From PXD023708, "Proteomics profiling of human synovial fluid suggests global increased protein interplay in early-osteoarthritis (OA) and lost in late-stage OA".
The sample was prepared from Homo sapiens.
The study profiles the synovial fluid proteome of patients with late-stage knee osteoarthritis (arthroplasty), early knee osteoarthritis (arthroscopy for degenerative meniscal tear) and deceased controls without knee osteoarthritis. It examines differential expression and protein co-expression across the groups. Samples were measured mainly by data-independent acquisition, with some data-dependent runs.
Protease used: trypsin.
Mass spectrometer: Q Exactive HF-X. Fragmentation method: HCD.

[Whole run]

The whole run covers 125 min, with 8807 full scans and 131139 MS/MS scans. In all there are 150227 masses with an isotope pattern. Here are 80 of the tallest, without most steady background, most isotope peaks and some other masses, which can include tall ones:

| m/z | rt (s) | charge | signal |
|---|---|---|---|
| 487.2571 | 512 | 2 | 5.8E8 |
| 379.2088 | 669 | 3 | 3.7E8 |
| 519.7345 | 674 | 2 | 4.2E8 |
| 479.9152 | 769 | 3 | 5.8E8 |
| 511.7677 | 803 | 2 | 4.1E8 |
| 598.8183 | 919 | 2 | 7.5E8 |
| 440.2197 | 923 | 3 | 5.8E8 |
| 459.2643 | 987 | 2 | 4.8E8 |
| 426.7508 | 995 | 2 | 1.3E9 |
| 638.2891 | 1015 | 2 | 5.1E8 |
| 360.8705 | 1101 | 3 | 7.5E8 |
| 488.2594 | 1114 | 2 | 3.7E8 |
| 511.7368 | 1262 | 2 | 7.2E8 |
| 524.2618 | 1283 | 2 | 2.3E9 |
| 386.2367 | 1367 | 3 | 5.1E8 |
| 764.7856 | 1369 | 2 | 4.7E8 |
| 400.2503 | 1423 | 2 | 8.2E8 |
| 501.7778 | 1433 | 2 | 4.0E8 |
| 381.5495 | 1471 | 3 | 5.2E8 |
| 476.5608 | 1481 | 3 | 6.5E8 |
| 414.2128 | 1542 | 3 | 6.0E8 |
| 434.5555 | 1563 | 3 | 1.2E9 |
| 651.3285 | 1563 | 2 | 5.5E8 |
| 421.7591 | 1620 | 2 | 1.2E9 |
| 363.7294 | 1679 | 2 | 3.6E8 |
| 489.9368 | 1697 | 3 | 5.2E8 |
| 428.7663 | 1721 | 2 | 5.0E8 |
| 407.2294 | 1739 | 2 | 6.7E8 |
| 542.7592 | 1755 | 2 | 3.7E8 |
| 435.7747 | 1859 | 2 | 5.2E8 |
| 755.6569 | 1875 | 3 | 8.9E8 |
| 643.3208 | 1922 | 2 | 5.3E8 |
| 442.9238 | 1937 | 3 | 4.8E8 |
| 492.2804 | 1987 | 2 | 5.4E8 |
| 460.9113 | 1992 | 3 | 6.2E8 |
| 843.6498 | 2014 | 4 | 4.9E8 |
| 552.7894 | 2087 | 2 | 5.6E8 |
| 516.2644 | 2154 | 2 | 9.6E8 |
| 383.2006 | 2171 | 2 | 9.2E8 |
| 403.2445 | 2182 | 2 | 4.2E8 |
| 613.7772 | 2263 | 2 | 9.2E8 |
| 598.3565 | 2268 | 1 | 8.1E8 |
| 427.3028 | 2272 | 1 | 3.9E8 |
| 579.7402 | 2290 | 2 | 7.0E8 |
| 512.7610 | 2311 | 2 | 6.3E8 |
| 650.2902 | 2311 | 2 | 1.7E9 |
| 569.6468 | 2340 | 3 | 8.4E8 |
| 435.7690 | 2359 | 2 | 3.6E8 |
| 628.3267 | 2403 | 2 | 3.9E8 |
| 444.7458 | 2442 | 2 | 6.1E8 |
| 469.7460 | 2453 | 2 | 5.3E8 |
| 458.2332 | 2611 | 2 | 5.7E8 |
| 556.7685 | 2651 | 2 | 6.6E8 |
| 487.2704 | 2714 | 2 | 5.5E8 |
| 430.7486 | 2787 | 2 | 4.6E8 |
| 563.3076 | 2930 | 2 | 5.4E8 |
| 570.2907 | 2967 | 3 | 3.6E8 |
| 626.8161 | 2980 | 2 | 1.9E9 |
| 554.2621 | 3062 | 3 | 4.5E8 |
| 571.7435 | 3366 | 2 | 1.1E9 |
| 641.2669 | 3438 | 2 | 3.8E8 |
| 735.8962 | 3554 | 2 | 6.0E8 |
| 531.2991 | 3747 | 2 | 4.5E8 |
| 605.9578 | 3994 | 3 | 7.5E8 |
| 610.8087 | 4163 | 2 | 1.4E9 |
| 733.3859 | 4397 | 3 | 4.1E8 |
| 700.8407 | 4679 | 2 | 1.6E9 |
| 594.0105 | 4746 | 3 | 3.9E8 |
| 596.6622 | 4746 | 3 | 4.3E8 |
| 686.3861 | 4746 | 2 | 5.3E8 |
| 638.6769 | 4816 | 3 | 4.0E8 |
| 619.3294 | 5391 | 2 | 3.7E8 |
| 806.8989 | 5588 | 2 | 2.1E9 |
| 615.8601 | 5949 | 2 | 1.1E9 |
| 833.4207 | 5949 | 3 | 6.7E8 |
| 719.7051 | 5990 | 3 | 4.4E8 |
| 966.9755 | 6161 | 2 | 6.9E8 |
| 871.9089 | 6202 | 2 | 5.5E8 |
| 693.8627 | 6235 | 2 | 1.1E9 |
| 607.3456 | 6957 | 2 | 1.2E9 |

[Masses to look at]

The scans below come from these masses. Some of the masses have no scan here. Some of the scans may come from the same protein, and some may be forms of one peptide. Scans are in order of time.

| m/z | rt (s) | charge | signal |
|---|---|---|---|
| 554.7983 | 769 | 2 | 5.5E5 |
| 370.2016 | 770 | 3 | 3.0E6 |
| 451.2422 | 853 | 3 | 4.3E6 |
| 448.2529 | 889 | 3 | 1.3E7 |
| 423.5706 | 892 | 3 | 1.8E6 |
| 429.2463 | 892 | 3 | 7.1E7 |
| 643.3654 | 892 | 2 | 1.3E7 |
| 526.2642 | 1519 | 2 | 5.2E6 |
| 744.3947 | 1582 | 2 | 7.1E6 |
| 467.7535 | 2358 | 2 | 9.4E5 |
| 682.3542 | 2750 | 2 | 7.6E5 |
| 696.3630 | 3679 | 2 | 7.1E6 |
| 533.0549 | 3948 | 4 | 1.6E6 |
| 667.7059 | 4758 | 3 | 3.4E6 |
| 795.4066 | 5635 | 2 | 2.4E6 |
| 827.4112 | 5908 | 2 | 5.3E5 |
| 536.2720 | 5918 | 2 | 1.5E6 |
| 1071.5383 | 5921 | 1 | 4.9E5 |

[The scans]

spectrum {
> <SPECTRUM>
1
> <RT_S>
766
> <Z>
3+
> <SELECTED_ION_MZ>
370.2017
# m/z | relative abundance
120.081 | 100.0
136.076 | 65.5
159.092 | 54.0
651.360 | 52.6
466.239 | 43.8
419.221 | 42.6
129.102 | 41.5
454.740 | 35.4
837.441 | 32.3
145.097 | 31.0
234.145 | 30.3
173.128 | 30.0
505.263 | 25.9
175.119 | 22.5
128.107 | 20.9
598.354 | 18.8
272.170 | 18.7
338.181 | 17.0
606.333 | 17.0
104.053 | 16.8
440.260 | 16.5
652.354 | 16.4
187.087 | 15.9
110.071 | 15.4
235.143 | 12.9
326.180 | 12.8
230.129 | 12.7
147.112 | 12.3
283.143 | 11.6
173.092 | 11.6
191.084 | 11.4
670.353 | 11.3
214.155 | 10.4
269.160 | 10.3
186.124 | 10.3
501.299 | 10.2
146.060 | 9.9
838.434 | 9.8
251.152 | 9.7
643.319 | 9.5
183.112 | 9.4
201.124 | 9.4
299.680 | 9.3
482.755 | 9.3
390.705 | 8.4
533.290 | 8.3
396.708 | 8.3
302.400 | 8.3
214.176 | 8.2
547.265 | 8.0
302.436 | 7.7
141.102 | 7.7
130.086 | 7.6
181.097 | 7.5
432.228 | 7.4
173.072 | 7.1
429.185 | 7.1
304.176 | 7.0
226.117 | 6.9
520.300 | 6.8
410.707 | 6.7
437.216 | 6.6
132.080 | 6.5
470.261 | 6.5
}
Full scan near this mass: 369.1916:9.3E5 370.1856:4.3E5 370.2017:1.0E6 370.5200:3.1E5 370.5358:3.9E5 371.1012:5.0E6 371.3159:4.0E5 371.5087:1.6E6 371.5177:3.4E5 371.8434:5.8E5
Proposed sequence: VTAWK(cam)QYR (0.90)
From: Inter-alpha-trypsin inhibitor heavy chain H1 (ITIH1, P19827)
Fragment ions: y1 +R 175.119, y2 +Y 338.181, y3 +Q 466.239, y4 +K(cam) 651.360, y4²⁺ 326.180, y5 +W 837.441, y5²⁺ 419.221, y6²⁺ +A 454.740, y7²⁺ +T 505.263, b2 +VT 201.124, y5-NH3²⁺ 410.707, b2-H2O 183.112, a2 173.128, int TA-CO 145.097, int TA 173.092, immonium Y 136.076, immonium W 159.092

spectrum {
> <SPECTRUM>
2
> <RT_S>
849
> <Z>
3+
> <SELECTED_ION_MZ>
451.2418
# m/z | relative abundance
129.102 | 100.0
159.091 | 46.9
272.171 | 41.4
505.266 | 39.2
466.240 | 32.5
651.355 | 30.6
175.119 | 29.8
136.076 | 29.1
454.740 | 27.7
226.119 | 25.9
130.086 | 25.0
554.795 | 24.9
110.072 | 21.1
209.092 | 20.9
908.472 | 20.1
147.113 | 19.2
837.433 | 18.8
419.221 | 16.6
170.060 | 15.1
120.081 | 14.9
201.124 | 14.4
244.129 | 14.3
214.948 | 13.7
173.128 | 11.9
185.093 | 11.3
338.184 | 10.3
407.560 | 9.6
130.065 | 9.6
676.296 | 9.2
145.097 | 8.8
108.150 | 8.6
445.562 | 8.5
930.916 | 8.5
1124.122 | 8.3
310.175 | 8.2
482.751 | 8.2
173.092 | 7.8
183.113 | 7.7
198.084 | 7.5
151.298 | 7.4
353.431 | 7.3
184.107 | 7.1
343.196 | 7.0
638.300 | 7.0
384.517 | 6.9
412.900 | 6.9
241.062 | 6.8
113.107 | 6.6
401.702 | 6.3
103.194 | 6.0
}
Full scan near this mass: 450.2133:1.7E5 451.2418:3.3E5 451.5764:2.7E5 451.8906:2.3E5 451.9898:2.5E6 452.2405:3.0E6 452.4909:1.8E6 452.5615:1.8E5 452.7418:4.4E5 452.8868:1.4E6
Relative to scan 1, the neutral mass is about 243.12 Da heavier. Recurring here: scan 1's y1, y2, y3, y4, y5, y5²⁺, y6²⁺ and y7²⁺.
Proposed sequence: DKVTAWK(cam)QYR (0.90)
From: Inter-alpha-trypsin inhibitor heavy chain H1 (ITIH1, P19827)
Fragment ions: y1 +R 175.119, y2 +Y 338.184, y3 +Q 466.240, y4 +K(cam) 651.355, y5 +W 837.433, y5²⁺ 419.221, y6 +A 908.472, y6²⁺ 454.740, y7²⁺ +T 505.266, y8²⁺ +V 554.795, y9³⁺ +K 412.900, b2 +DK 244.129, b3 +V 343.196, b2-H2O 226.119, precursor-NH3³⁺ 445.562, int TA-CO 145.097, int TA 173.092, int VT-CO 173.128, int VT-H2O 183.113, int VT 201.124, immonium Y 136.076, immonium W 159.091

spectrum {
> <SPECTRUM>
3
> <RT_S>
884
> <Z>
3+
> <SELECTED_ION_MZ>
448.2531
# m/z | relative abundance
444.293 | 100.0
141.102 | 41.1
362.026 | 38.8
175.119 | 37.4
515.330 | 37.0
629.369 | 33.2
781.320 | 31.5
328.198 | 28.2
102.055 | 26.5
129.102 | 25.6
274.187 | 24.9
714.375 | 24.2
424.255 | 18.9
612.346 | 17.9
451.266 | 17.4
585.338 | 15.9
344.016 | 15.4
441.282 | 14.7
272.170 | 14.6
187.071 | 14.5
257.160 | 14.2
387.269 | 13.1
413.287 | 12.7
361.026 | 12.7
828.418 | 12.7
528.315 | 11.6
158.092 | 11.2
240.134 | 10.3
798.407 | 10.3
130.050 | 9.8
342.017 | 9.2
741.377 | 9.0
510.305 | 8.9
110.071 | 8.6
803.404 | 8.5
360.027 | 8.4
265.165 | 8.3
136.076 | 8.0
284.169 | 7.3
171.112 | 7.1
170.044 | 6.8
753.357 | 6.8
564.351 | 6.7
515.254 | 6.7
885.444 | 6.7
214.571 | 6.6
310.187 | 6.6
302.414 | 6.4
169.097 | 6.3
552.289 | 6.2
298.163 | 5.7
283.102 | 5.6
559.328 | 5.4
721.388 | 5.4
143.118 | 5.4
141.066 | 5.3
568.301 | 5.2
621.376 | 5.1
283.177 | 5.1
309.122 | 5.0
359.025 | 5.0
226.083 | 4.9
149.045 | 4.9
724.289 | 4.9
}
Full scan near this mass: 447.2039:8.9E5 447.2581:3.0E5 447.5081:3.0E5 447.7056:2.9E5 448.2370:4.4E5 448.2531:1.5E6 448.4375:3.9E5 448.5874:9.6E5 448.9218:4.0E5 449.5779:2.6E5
Proposed sequence: K(cam)AAISGENAGLVR (0.40) / (cam)-KAAISGENAGLVR (0.35)
Localization is not certain.
From: Inter-alpha-trypsin inhibitor heavy chain H1 (ITIH1, P19827), if the peptide is right
Fragment ions for the first candidate: y1 +R 175.119, y2 +V 274.187, y3 +L 387.269, y4 +G 444.293, y5 +A 515.330, y6 +N 629.369, b2 +K(cam)A 257.160, b3 +A 328.198, b4 +I 441.282, b5 +S 528.315, b6 +G 585.338, b7 +E 714.375, b8 +N 828.418, y1-NH3 158.092, y6-NH3 612.346, y8-NH3 798.407, y9-NH3 885.444, b2-NH3 240.134, b3-H2O 310.187, b4-NH3 424.255, b5-H2O 510.305, b6-NH3 568.301, b6-H2O²⁺ 284.169, a4 413.287, int GL-CO 143.118, int GL 171.112, int GE 187.071, immonium E 102.055

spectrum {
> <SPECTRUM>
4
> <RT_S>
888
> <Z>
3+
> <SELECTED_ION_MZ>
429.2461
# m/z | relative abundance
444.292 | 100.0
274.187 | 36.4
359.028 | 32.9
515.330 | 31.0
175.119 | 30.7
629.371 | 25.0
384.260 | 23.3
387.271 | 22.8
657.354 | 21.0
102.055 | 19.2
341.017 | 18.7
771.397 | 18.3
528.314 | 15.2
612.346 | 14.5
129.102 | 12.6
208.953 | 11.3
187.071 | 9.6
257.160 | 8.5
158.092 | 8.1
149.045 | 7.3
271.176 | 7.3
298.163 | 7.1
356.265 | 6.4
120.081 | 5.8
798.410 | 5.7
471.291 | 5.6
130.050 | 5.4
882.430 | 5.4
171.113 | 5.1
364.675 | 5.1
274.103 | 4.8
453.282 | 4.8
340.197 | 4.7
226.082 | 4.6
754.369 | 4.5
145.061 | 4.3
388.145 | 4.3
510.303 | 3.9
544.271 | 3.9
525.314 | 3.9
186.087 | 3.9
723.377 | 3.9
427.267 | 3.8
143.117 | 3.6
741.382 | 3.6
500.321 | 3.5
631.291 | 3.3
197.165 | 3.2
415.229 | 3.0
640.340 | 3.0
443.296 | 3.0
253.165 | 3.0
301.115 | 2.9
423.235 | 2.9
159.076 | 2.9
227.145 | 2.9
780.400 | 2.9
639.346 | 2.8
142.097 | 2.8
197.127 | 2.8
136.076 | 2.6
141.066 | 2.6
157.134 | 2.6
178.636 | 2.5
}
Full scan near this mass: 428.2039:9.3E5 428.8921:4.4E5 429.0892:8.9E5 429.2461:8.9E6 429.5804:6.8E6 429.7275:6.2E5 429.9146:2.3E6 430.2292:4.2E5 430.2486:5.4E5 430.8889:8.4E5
Proposed sequence: KAAISGENAGLVR (0.99)
From: Inter-alpha-trypsin inhibitor heavy chain H1 (ITIH1, P19827)
Fragment ions: y1 +R 175.119, y2 +V 274.187, y3 +L 387.271, y4 +G 444.292, y5 +A 515.330, y6 +N 629.371, b3 +KAA 271.176, b4 +I 384.260, b5 +S 471.291, b6 +G 528.314, b7 +E 657.354, b8 +N 771.397, y1-NH3 158.092, y2-NH3 257.160, y4-NH3 427.267, y6-NH3 612.346, y7-NH3 741.382, y8-NH3 798.410, b3-H2O 253.165, b5-H2O 453.282, b5-H2O²⁺ 227.145, b6-H2O 510.303, b7-H2O 639.346, b8-NH3 754.369, b10-NH3 882.430, a4 356.265, a5 443.296, a6 500.321, int GL-CO 143.117, int SG 145.061, int GE-CO 159.076, int GL 171.113, int NA 186.087, int GE 187.071, int SGE 274.103, int GEN 301.115, int SGEN 388.145, immonium E 102.055

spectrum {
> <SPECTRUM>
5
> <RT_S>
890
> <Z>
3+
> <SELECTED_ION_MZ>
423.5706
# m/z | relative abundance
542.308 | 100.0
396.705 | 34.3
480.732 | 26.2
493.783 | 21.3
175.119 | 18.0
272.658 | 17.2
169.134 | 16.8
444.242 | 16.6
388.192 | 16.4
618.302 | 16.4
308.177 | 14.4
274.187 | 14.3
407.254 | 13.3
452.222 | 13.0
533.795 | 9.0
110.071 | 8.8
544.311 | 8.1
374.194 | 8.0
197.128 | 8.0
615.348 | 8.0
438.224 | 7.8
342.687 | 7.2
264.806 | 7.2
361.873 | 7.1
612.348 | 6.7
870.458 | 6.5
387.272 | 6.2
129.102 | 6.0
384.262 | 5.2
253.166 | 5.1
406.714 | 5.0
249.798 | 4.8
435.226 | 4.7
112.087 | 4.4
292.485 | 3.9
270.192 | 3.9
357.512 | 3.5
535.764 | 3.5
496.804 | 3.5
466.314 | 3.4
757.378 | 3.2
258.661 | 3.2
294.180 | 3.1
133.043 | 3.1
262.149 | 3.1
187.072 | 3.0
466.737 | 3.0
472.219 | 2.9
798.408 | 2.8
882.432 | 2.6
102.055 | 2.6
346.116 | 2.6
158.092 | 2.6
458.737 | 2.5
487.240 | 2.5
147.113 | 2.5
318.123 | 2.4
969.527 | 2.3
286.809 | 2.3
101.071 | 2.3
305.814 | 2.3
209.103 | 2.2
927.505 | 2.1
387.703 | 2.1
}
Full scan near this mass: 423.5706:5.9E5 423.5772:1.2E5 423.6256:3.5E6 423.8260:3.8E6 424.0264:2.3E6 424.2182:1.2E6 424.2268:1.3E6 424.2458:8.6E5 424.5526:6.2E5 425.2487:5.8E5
Proposed sequence: KAAISGEN(-nh3)AGLVR (0.35)
From: Inter-alpha-trypsin inhibitor heavy chain H1 (ITIH1, P19827), if the peptide is right
Fragment ions: y1 +R 175.119, y2 +V 274.187, y3 +L 387.272, y6 +N(-nh3)AG 612.348, y8 +GE 798.408, b4 384.262, b10 882.432, y1-NH3 158.092, b3-H2O 253.166, immonium E 102.055, immonium R-NH3 112.087

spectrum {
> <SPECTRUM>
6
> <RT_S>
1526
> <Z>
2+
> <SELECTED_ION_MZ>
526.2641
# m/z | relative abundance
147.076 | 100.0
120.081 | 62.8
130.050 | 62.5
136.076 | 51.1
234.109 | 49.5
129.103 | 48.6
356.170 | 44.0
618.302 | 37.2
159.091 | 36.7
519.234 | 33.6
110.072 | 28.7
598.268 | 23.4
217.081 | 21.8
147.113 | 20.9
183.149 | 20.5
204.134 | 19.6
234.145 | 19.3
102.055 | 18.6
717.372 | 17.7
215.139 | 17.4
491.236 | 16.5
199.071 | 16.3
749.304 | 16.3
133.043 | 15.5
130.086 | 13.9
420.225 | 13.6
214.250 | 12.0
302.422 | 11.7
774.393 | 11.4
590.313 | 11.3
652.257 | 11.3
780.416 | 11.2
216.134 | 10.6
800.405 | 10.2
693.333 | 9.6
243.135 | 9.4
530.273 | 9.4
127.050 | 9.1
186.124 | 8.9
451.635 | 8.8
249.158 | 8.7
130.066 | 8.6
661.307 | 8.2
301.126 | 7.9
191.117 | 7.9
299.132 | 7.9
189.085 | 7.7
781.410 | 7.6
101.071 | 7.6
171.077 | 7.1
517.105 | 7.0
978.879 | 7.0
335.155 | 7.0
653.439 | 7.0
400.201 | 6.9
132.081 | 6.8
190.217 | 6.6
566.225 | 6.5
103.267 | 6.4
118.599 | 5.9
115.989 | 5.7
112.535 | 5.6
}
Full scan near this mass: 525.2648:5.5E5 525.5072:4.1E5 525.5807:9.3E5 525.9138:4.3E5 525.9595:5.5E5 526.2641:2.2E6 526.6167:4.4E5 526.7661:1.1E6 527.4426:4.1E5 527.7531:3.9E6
Proposed sequence: FAHYVVTSQ (0.99)
From: Inter-alpha-trypsin inhibitor heavy chain H1 (ITIH1, P19827)
Fragment ions: y1 +Q 147.076, y2 +S 234.109, y3 +T 335.155, b3 +FAH 356.170, b4 +Y 519.234, b5 +V 618.302, b6 +V 717.372, y1-NH3 130.050, y2-NH3 217.081, b7-H2O 800.405, a2 191.117, a4 491.236, int TS-H2O 171.077, int TS 189.085, immonium Q 101.071, immonium H 110.072, immonium F 120.081, immonium Y 136.076

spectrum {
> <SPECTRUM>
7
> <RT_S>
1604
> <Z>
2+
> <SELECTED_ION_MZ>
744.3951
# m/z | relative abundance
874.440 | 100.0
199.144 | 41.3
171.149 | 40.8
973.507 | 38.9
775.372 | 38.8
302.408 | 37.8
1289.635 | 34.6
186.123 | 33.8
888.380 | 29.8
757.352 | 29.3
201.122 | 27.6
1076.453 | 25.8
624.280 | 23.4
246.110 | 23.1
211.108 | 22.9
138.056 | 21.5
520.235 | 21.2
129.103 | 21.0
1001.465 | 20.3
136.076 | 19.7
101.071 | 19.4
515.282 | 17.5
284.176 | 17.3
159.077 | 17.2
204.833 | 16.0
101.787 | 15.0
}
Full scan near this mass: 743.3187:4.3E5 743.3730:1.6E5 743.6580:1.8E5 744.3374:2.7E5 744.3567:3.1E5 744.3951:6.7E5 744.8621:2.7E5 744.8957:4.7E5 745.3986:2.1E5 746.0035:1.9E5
Proposed sequence: VVTSQVVNTANEAR (0.90)
From: Inter-alpha-trypsin inhibitor heavy chain H1 (ITIH1, P19827)
Fragment ions: y7 775.372, y8 +V 874.440, y9 +V 973.507, y12 +TSQ 1289.635, b2 +VV 199.144, b5 +TSQ 515.282, y7-H2O 757.352, a2 171.149, int VT 201.122, immonium Q 101.071

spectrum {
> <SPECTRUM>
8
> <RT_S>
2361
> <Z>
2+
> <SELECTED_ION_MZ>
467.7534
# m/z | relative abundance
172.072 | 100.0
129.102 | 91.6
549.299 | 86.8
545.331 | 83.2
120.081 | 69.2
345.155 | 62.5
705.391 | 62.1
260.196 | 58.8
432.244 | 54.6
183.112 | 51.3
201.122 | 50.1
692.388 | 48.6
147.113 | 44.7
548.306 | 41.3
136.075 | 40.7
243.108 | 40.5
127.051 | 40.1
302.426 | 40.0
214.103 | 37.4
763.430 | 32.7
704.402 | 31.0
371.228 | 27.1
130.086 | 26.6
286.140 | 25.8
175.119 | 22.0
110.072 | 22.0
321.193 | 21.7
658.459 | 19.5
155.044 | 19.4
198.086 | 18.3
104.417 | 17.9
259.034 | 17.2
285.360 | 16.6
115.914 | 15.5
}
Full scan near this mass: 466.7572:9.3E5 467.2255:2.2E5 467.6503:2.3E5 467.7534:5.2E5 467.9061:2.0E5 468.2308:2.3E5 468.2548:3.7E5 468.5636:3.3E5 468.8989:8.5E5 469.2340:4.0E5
Proposed sequence: GNAFIGDIK (0.99)
From: Inter-alpha-trypsin inhibitor heavy chain H1 (ITIH1, P19827)
Fragment ions: y1 +K 147.113, y2 +I 260.196, y4 +GD 432.244, y5 +I 545.331, y6 +F 692.388, y7 +A 763.430, b2 +GN 172.072, b3 +A 243.108, y1-H2O 129.102, y1-NH3 130.086, b2-NH3 155.044, int IGD 286.140, immonium F 120.081

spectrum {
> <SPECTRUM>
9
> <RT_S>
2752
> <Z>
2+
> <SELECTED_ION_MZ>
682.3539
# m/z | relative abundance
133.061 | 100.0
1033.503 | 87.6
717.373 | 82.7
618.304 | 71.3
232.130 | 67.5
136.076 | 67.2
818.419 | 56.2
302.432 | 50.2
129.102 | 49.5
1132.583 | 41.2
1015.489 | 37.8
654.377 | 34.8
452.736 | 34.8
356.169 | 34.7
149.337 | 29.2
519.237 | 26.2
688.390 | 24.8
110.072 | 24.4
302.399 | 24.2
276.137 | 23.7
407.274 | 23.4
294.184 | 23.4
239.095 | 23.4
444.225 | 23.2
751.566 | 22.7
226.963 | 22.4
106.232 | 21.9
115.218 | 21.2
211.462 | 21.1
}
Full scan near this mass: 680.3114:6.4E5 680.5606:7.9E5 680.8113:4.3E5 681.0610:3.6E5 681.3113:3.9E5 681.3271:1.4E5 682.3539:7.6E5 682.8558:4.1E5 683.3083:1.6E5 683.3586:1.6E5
Relative to scan 6, this peptide measures about 312.18 Da heavier. Shared peaks include scan 6's b3, b4, b5 and b6.
Proposed sequence: FAHYVVTSQVVN (0.99)
From: Inter-alpha-trypsin inhibitor heavy chain H1 (ITIH1, P19827)
Fragment ions: y1 +N 133.061, y2 +V 232.130, b3 +FAH 356.169, b4 +Y 519.237, b5 +V 618.304, b6 +V 717.373, b7 +T 818.419, b9 +SQ 1033.503, b10 +V 1132.583, b8-H2O²⁺ 444.225, b9-H2O 1015.489, immonium H 110.072, immonium Y 136.076

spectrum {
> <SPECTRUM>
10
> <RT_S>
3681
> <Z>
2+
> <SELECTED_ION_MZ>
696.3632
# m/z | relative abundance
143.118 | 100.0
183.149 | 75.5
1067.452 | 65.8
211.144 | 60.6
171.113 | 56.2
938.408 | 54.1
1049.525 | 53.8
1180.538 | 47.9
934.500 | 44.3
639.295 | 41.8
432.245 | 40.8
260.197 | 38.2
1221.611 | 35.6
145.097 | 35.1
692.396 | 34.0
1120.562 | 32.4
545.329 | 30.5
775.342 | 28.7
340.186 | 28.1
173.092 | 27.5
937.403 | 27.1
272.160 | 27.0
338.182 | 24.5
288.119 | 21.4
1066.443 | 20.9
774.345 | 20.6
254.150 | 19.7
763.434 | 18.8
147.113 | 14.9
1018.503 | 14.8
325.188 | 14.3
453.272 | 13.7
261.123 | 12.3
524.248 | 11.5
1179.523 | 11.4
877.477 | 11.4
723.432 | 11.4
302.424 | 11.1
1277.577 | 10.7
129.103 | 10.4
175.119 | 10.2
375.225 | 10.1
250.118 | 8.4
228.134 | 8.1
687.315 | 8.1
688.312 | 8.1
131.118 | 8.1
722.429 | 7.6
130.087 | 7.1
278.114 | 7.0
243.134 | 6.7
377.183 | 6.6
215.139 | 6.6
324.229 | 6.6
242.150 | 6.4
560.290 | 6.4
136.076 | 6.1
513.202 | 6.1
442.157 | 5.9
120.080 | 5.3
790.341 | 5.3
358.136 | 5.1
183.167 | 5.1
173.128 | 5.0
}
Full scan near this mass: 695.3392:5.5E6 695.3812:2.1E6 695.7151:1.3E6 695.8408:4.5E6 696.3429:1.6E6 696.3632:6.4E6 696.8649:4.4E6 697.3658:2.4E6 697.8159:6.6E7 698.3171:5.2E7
Against scan 8, this peptide measures about 457.22 Da heavier. The peaks in common include scan 8's y1, y2, y4, y5, y6 and y7.
Proposed sequence: AVTADGNAFIGDIK (0.99)
From: Inter-alpha-trypsin inhibitor heavy chain H1 (ITIH1, P19827)
Fragment ions: y1 +K 147.113, y2 +I 260.197, y3 +D 375.225, y4 +G 432.245, y5 +I 545.329, y6 +F 692.396, y7 +A 763.434, y8 +N 877.477, y9 +G 934.500, y10 +D 1049.525, y11 +A 1120.562, y12 +T 1221.611, b2 +AV 171.113, b3 +T 272.160, y1-H2O 129.103, y1-NH3 130.087, b3-H2O 254.150, b4-H2O 325.188, a2 143.118, int TA-CO 145.097, int TA 173.092, int TAD 288.119, int ADGN 358.136, immonium F 120.080

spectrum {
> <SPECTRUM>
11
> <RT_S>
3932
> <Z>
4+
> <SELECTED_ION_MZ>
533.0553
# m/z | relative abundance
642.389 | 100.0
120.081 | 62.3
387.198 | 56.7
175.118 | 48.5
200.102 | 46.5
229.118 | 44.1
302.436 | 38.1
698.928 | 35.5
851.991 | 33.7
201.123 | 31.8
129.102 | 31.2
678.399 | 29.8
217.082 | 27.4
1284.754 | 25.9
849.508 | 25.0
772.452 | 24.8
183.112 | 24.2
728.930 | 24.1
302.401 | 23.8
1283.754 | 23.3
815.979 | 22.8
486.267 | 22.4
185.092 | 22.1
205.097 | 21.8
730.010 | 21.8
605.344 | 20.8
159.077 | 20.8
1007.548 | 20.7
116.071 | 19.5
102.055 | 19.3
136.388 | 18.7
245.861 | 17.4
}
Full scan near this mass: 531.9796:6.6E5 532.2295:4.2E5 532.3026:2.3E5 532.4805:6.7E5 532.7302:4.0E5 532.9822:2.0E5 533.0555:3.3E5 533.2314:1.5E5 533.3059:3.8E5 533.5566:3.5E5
Proposed sequence: LDAQASFLPKELAAQTIK(cam)K (0.20) / LDAQASFLPK(cam)ELAAQTIKK (0.15)
Localization is not certain.
From: Inter-alpha-trypsin inhibitor heavy chain H1 (ITIH1, P19827), if the peptide is right
Fragment ions for the first candidate: y11 1283.754, y11²⁺ 642.389, y12²⁺ +L 698.928, y13²⁺ +F 772.452, y14²⁺ +S 815.979, b2 +LD 229.118, y1-H2O 129.102, a2 201.123, immonium E 102.055, immonium F 120.081, y11+i 1284.754

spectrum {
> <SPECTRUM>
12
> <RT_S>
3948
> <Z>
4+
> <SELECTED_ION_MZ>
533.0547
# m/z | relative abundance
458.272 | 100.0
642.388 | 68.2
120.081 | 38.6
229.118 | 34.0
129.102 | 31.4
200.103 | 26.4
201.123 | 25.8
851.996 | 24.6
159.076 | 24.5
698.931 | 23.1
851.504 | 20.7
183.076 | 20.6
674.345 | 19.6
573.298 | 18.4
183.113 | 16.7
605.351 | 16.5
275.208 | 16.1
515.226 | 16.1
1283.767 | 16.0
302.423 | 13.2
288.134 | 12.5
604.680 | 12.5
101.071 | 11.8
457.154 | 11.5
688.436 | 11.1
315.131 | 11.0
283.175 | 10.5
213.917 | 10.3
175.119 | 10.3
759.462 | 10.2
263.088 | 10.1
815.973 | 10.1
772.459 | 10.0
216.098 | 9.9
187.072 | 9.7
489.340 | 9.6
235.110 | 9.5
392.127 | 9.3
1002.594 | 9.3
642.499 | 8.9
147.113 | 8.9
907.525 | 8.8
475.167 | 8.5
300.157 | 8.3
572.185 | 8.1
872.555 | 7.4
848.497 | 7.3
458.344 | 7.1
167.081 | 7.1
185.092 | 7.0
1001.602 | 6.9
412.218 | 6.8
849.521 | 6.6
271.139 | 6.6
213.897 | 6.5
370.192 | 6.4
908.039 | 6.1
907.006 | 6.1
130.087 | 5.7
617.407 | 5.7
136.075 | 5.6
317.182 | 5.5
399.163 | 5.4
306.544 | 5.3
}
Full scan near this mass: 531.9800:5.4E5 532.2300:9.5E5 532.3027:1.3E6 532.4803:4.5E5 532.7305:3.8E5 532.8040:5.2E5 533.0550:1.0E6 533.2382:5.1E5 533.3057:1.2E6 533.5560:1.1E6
Proposed sequence: LDAQASFLPK(cam)ELAAQTIKK (0.75)
From: Inter-alpha-trypsin inhibitor heavy chain H1 (ITIH1, P19827), if the peptide is right
Fragment ions: y1 +K 147.113, y2 +K 275.208, y4 +TI 489.340, y5 +Q 617.407, y6 +A 688.436, y7 +A 759.462, y8 +L 872.555, y9 +E 1001.602, y11 +PK(cam) 1283.767, y11²⁺ 642.388, y12²⁺ +L 698.931, y13²⁺ +F 772.459, y14²⁺ +S 815.973, y15²⁺ +A 851.504, b2 +LD 229.118, b3 +A 300.157, y1-H2O 129.102, y1-NH3 130.087, y16-NH3²⁺ 907.006, a2 201.123, int AQA 271.139, int DAQ 315.131, int PK(cam)E 412.218, immonium Q 101.071, immonium F 120.081

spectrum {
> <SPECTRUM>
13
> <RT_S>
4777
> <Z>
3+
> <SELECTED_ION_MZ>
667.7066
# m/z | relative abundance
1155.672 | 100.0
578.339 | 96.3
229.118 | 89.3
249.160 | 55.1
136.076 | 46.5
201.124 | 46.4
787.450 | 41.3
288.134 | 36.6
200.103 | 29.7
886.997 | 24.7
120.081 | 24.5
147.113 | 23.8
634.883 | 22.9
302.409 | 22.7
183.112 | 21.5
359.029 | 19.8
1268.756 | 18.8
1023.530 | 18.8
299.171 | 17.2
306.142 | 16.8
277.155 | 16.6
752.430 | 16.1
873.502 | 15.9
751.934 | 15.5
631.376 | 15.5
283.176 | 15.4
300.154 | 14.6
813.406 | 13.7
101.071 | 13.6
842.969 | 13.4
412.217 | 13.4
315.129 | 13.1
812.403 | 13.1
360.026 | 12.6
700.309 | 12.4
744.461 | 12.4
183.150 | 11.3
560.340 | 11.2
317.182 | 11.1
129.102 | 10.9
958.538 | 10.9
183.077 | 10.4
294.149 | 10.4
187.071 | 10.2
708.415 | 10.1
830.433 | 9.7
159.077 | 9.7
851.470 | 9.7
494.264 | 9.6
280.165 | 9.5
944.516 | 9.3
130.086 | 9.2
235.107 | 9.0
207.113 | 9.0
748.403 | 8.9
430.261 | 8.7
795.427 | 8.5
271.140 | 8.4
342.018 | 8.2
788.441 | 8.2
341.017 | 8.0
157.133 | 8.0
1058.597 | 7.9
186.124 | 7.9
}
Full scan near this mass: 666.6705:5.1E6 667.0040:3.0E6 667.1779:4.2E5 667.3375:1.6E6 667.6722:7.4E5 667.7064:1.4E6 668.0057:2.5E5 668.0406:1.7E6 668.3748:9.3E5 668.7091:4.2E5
Proposed sequence: LDAQASFLPK(cam)ELAAQTIK (0.75)
From: Inter-alpha-trypsin inhibitor heavy chain H1 (ITIH1, P19827), if the peptide is right
Fragment ions: y1 +K 147.113, y5 560.340, y6 +A 631.376, y7 +L 744.461, y8 +E 873.502, y10 +PK(cam) 1155.672, y10²⁺ 578.339, y11 +L 1268.756, y11²⁺ 634.883, y12²⁺ +F 708.415, y13²⁺ +S 751.934, y14²⁺ +A 787.450, y16²⁺ +AQ 886.997, y17²⁺ +D 944.516, b2 +LD 229.118, b3 +A 300.154, y1-H2O 129.102, y1-NH3 130.086, y15-NH3²⁺ 842.969, a2 201.124, int AS 159.077, int DA 187.071, int AQ 200.103, int SF-CO 207.113, int SF 235.107, int AQA 271.140, int PK(cam) 283.176, int ASF-H2O 288.134, int ASF 306.142, int DAQ 315.129, int PK(cam)E 412.217, immonium Q 101.071, immonium F 120.081, y13²⁺+i 752.430

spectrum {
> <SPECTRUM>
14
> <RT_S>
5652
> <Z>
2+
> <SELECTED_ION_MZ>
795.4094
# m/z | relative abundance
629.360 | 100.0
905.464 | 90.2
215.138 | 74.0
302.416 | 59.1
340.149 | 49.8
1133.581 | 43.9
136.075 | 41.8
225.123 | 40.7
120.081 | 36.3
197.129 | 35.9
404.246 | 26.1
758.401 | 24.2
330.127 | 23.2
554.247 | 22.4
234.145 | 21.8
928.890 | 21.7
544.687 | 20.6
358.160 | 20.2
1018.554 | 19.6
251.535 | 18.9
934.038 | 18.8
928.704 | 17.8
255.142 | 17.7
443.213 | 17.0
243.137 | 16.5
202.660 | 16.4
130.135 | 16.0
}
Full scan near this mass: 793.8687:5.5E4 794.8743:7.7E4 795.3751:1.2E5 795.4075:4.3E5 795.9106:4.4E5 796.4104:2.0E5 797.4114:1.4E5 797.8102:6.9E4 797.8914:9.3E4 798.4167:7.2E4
Proposed sequence: EIDVDIFEPQGISK (0.99)
From: Inter-alpha-trypsin inhibitor heavy chain H1 (ITIH1, P19827)
Fragment ions: y2 +SK 234.145, y4 +GI 404.246, y6 +PQ 629.360, y7 +E 758.401, y8 +F 905.464, y9 +I 1018.554, y10 +D 1133.581, b2 +EI 243.137, b3 +D 358.160, b2-H2O 225.123, b3-H2O 340.149, b5-H2O 554.247, a2 215.138, int DVD 330.127, int IDVD 443.213, immonium F 120.081

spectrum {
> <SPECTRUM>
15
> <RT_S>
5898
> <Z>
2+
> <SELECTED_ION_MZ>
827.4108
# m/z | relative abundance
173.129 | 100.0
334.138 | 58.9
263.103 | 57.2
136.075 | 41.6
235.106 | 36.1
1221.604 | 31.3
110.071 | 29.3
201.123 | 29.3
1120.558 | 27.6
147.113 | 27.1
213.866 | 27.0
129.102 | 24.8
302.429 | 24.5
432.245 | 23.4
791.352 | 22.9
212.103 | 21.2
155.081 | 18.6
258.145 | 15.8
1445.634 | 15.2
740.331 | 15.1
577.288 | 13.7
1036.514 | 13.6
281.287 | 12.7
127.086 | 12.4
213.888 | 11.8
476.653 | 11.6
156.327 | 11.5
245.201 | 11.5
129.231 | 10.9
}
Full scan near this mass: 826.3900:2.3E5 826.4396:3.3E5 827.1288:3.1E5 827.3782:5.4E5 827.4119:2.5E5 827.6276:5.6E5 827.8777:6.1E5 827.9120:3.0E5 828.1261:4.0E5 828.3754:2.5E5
Relative to scan 10, this peptide measures about 262.10 Da heavier. Recurring here: that scan's y1, y4, y11 and y12.
Proposed sequence: DFAVTADGNAFIGDIK (0.90)
From: Inter-alpha-trypsin inhibitor heavy chain H1 (ITIH1, P19827)
Fragment ions: y1 +K 147.113, y4 +GDI 432.245, y11 1120.558, y12 +T 1221.604, b2 +DF 263.103, b3 +A 334.138, y1-H2O 129.102, a2 235.106

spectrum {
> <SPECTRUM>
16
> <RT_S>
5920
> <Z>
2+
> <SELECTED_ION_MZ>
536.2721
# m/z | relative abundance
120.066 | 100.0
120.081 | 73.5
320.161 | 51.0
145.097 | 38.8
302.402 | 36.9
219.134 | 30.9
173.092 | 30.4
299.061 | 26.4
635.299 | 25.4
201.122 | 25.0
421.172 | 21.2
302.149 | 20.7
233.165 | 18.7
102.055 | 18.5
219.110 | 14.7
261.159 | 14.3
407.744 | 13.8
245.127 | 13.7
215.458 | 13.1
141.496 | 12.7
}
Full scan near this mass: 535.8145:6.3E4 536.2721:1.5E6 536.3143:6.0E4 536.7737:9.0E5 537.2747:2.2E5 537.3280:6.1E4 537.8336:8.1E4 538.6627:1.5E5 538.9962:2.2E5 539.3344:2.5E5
Proposed sequence: TAFISDFAVT (0.99)
From: Inter-alpha-trypsin inhibitor heavy chain H1 (ITIH1, P19827)
Fragment ions: y1 +T 120.066, y2 +V 219.134, b2 +TA 173.092, b3 +F 320.161, b6 +ISD 635.299, y1-H2O 102.055, y2-H2O 201.122, b3-H2O 302.149, a2 145.097, int FI-CO 233.165, int FI 261.159, int SDFA 421.172, immonium F 120.081

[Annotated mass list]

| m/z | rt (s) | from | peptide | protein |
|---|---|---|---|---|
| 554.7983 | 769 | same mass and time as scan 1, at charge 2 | VTAWK(cam)QYR | ITIH1 |
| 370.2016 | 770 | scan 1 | VTAWK(cam)QYR | ITIH1 |
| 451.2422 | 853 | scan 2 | DKVTAWK(cam)QYR | ITIH1 |
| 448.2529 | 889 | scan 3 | K(cam)AAISGENAGLVR (only a guess) | ITIH1, if the peptide is right |
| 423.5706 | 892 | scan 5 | KAAISGEN(-nh3)AGLVR (only a guess) | ITIH1, if the peptide is right |
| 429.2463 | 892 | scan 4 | KAAISGENAGLVR | ITIH1 |
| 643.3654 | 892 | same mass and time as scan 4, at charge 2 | KAAISGENAGLVR | ITIH1 |
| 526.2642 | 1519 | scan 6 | FAHYVVTSQ | ITIH1 |
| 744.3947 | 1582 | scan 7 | VVTSQVVNTANEAR | ITIH1 |
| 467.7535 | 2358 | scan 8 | GNAFIGDIK | ITIH1 |
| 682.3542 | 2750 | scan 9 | FAHYVVTSQVVN | ITIH1 |
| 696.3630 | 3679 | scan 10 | AVTADGNAFIGDIK | ITIH1 |
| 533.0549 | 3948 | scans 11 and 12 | LDAQASFLPK(cam)ELAAQTIKK (uncertain) | ITIH1, if the peptide is right |
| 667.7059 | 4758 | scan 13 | LDAQASFLPK(cam)ELAAQTIK (uncertain) | ITIH1, if the peptide is right |
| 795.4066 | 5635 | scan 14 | EIDVDIFEPQGISK | ITIH1 |
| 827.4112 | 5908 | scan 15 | DFAVTADGNAFIGDIK | ITIH1 |
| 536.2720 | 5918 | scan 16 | TAFISDFAVT | ITIH1 |
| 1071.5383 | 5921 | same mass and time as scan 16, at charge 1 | TAFISDFAVT | ITIH1 |

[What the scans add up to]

- Scans 1, 2, 4, 6, 7, 8, 9, 10, 14, 15 and 16: 11 peptides of Inter-alpha-trypsin inhibitor heavy chain H1 (ITIH1, P19827). These scans cover residues 66-83, 94-137 and 191-204 of its 911 residues. Scans 3, 5, 11, 12 and 13 may belong here too.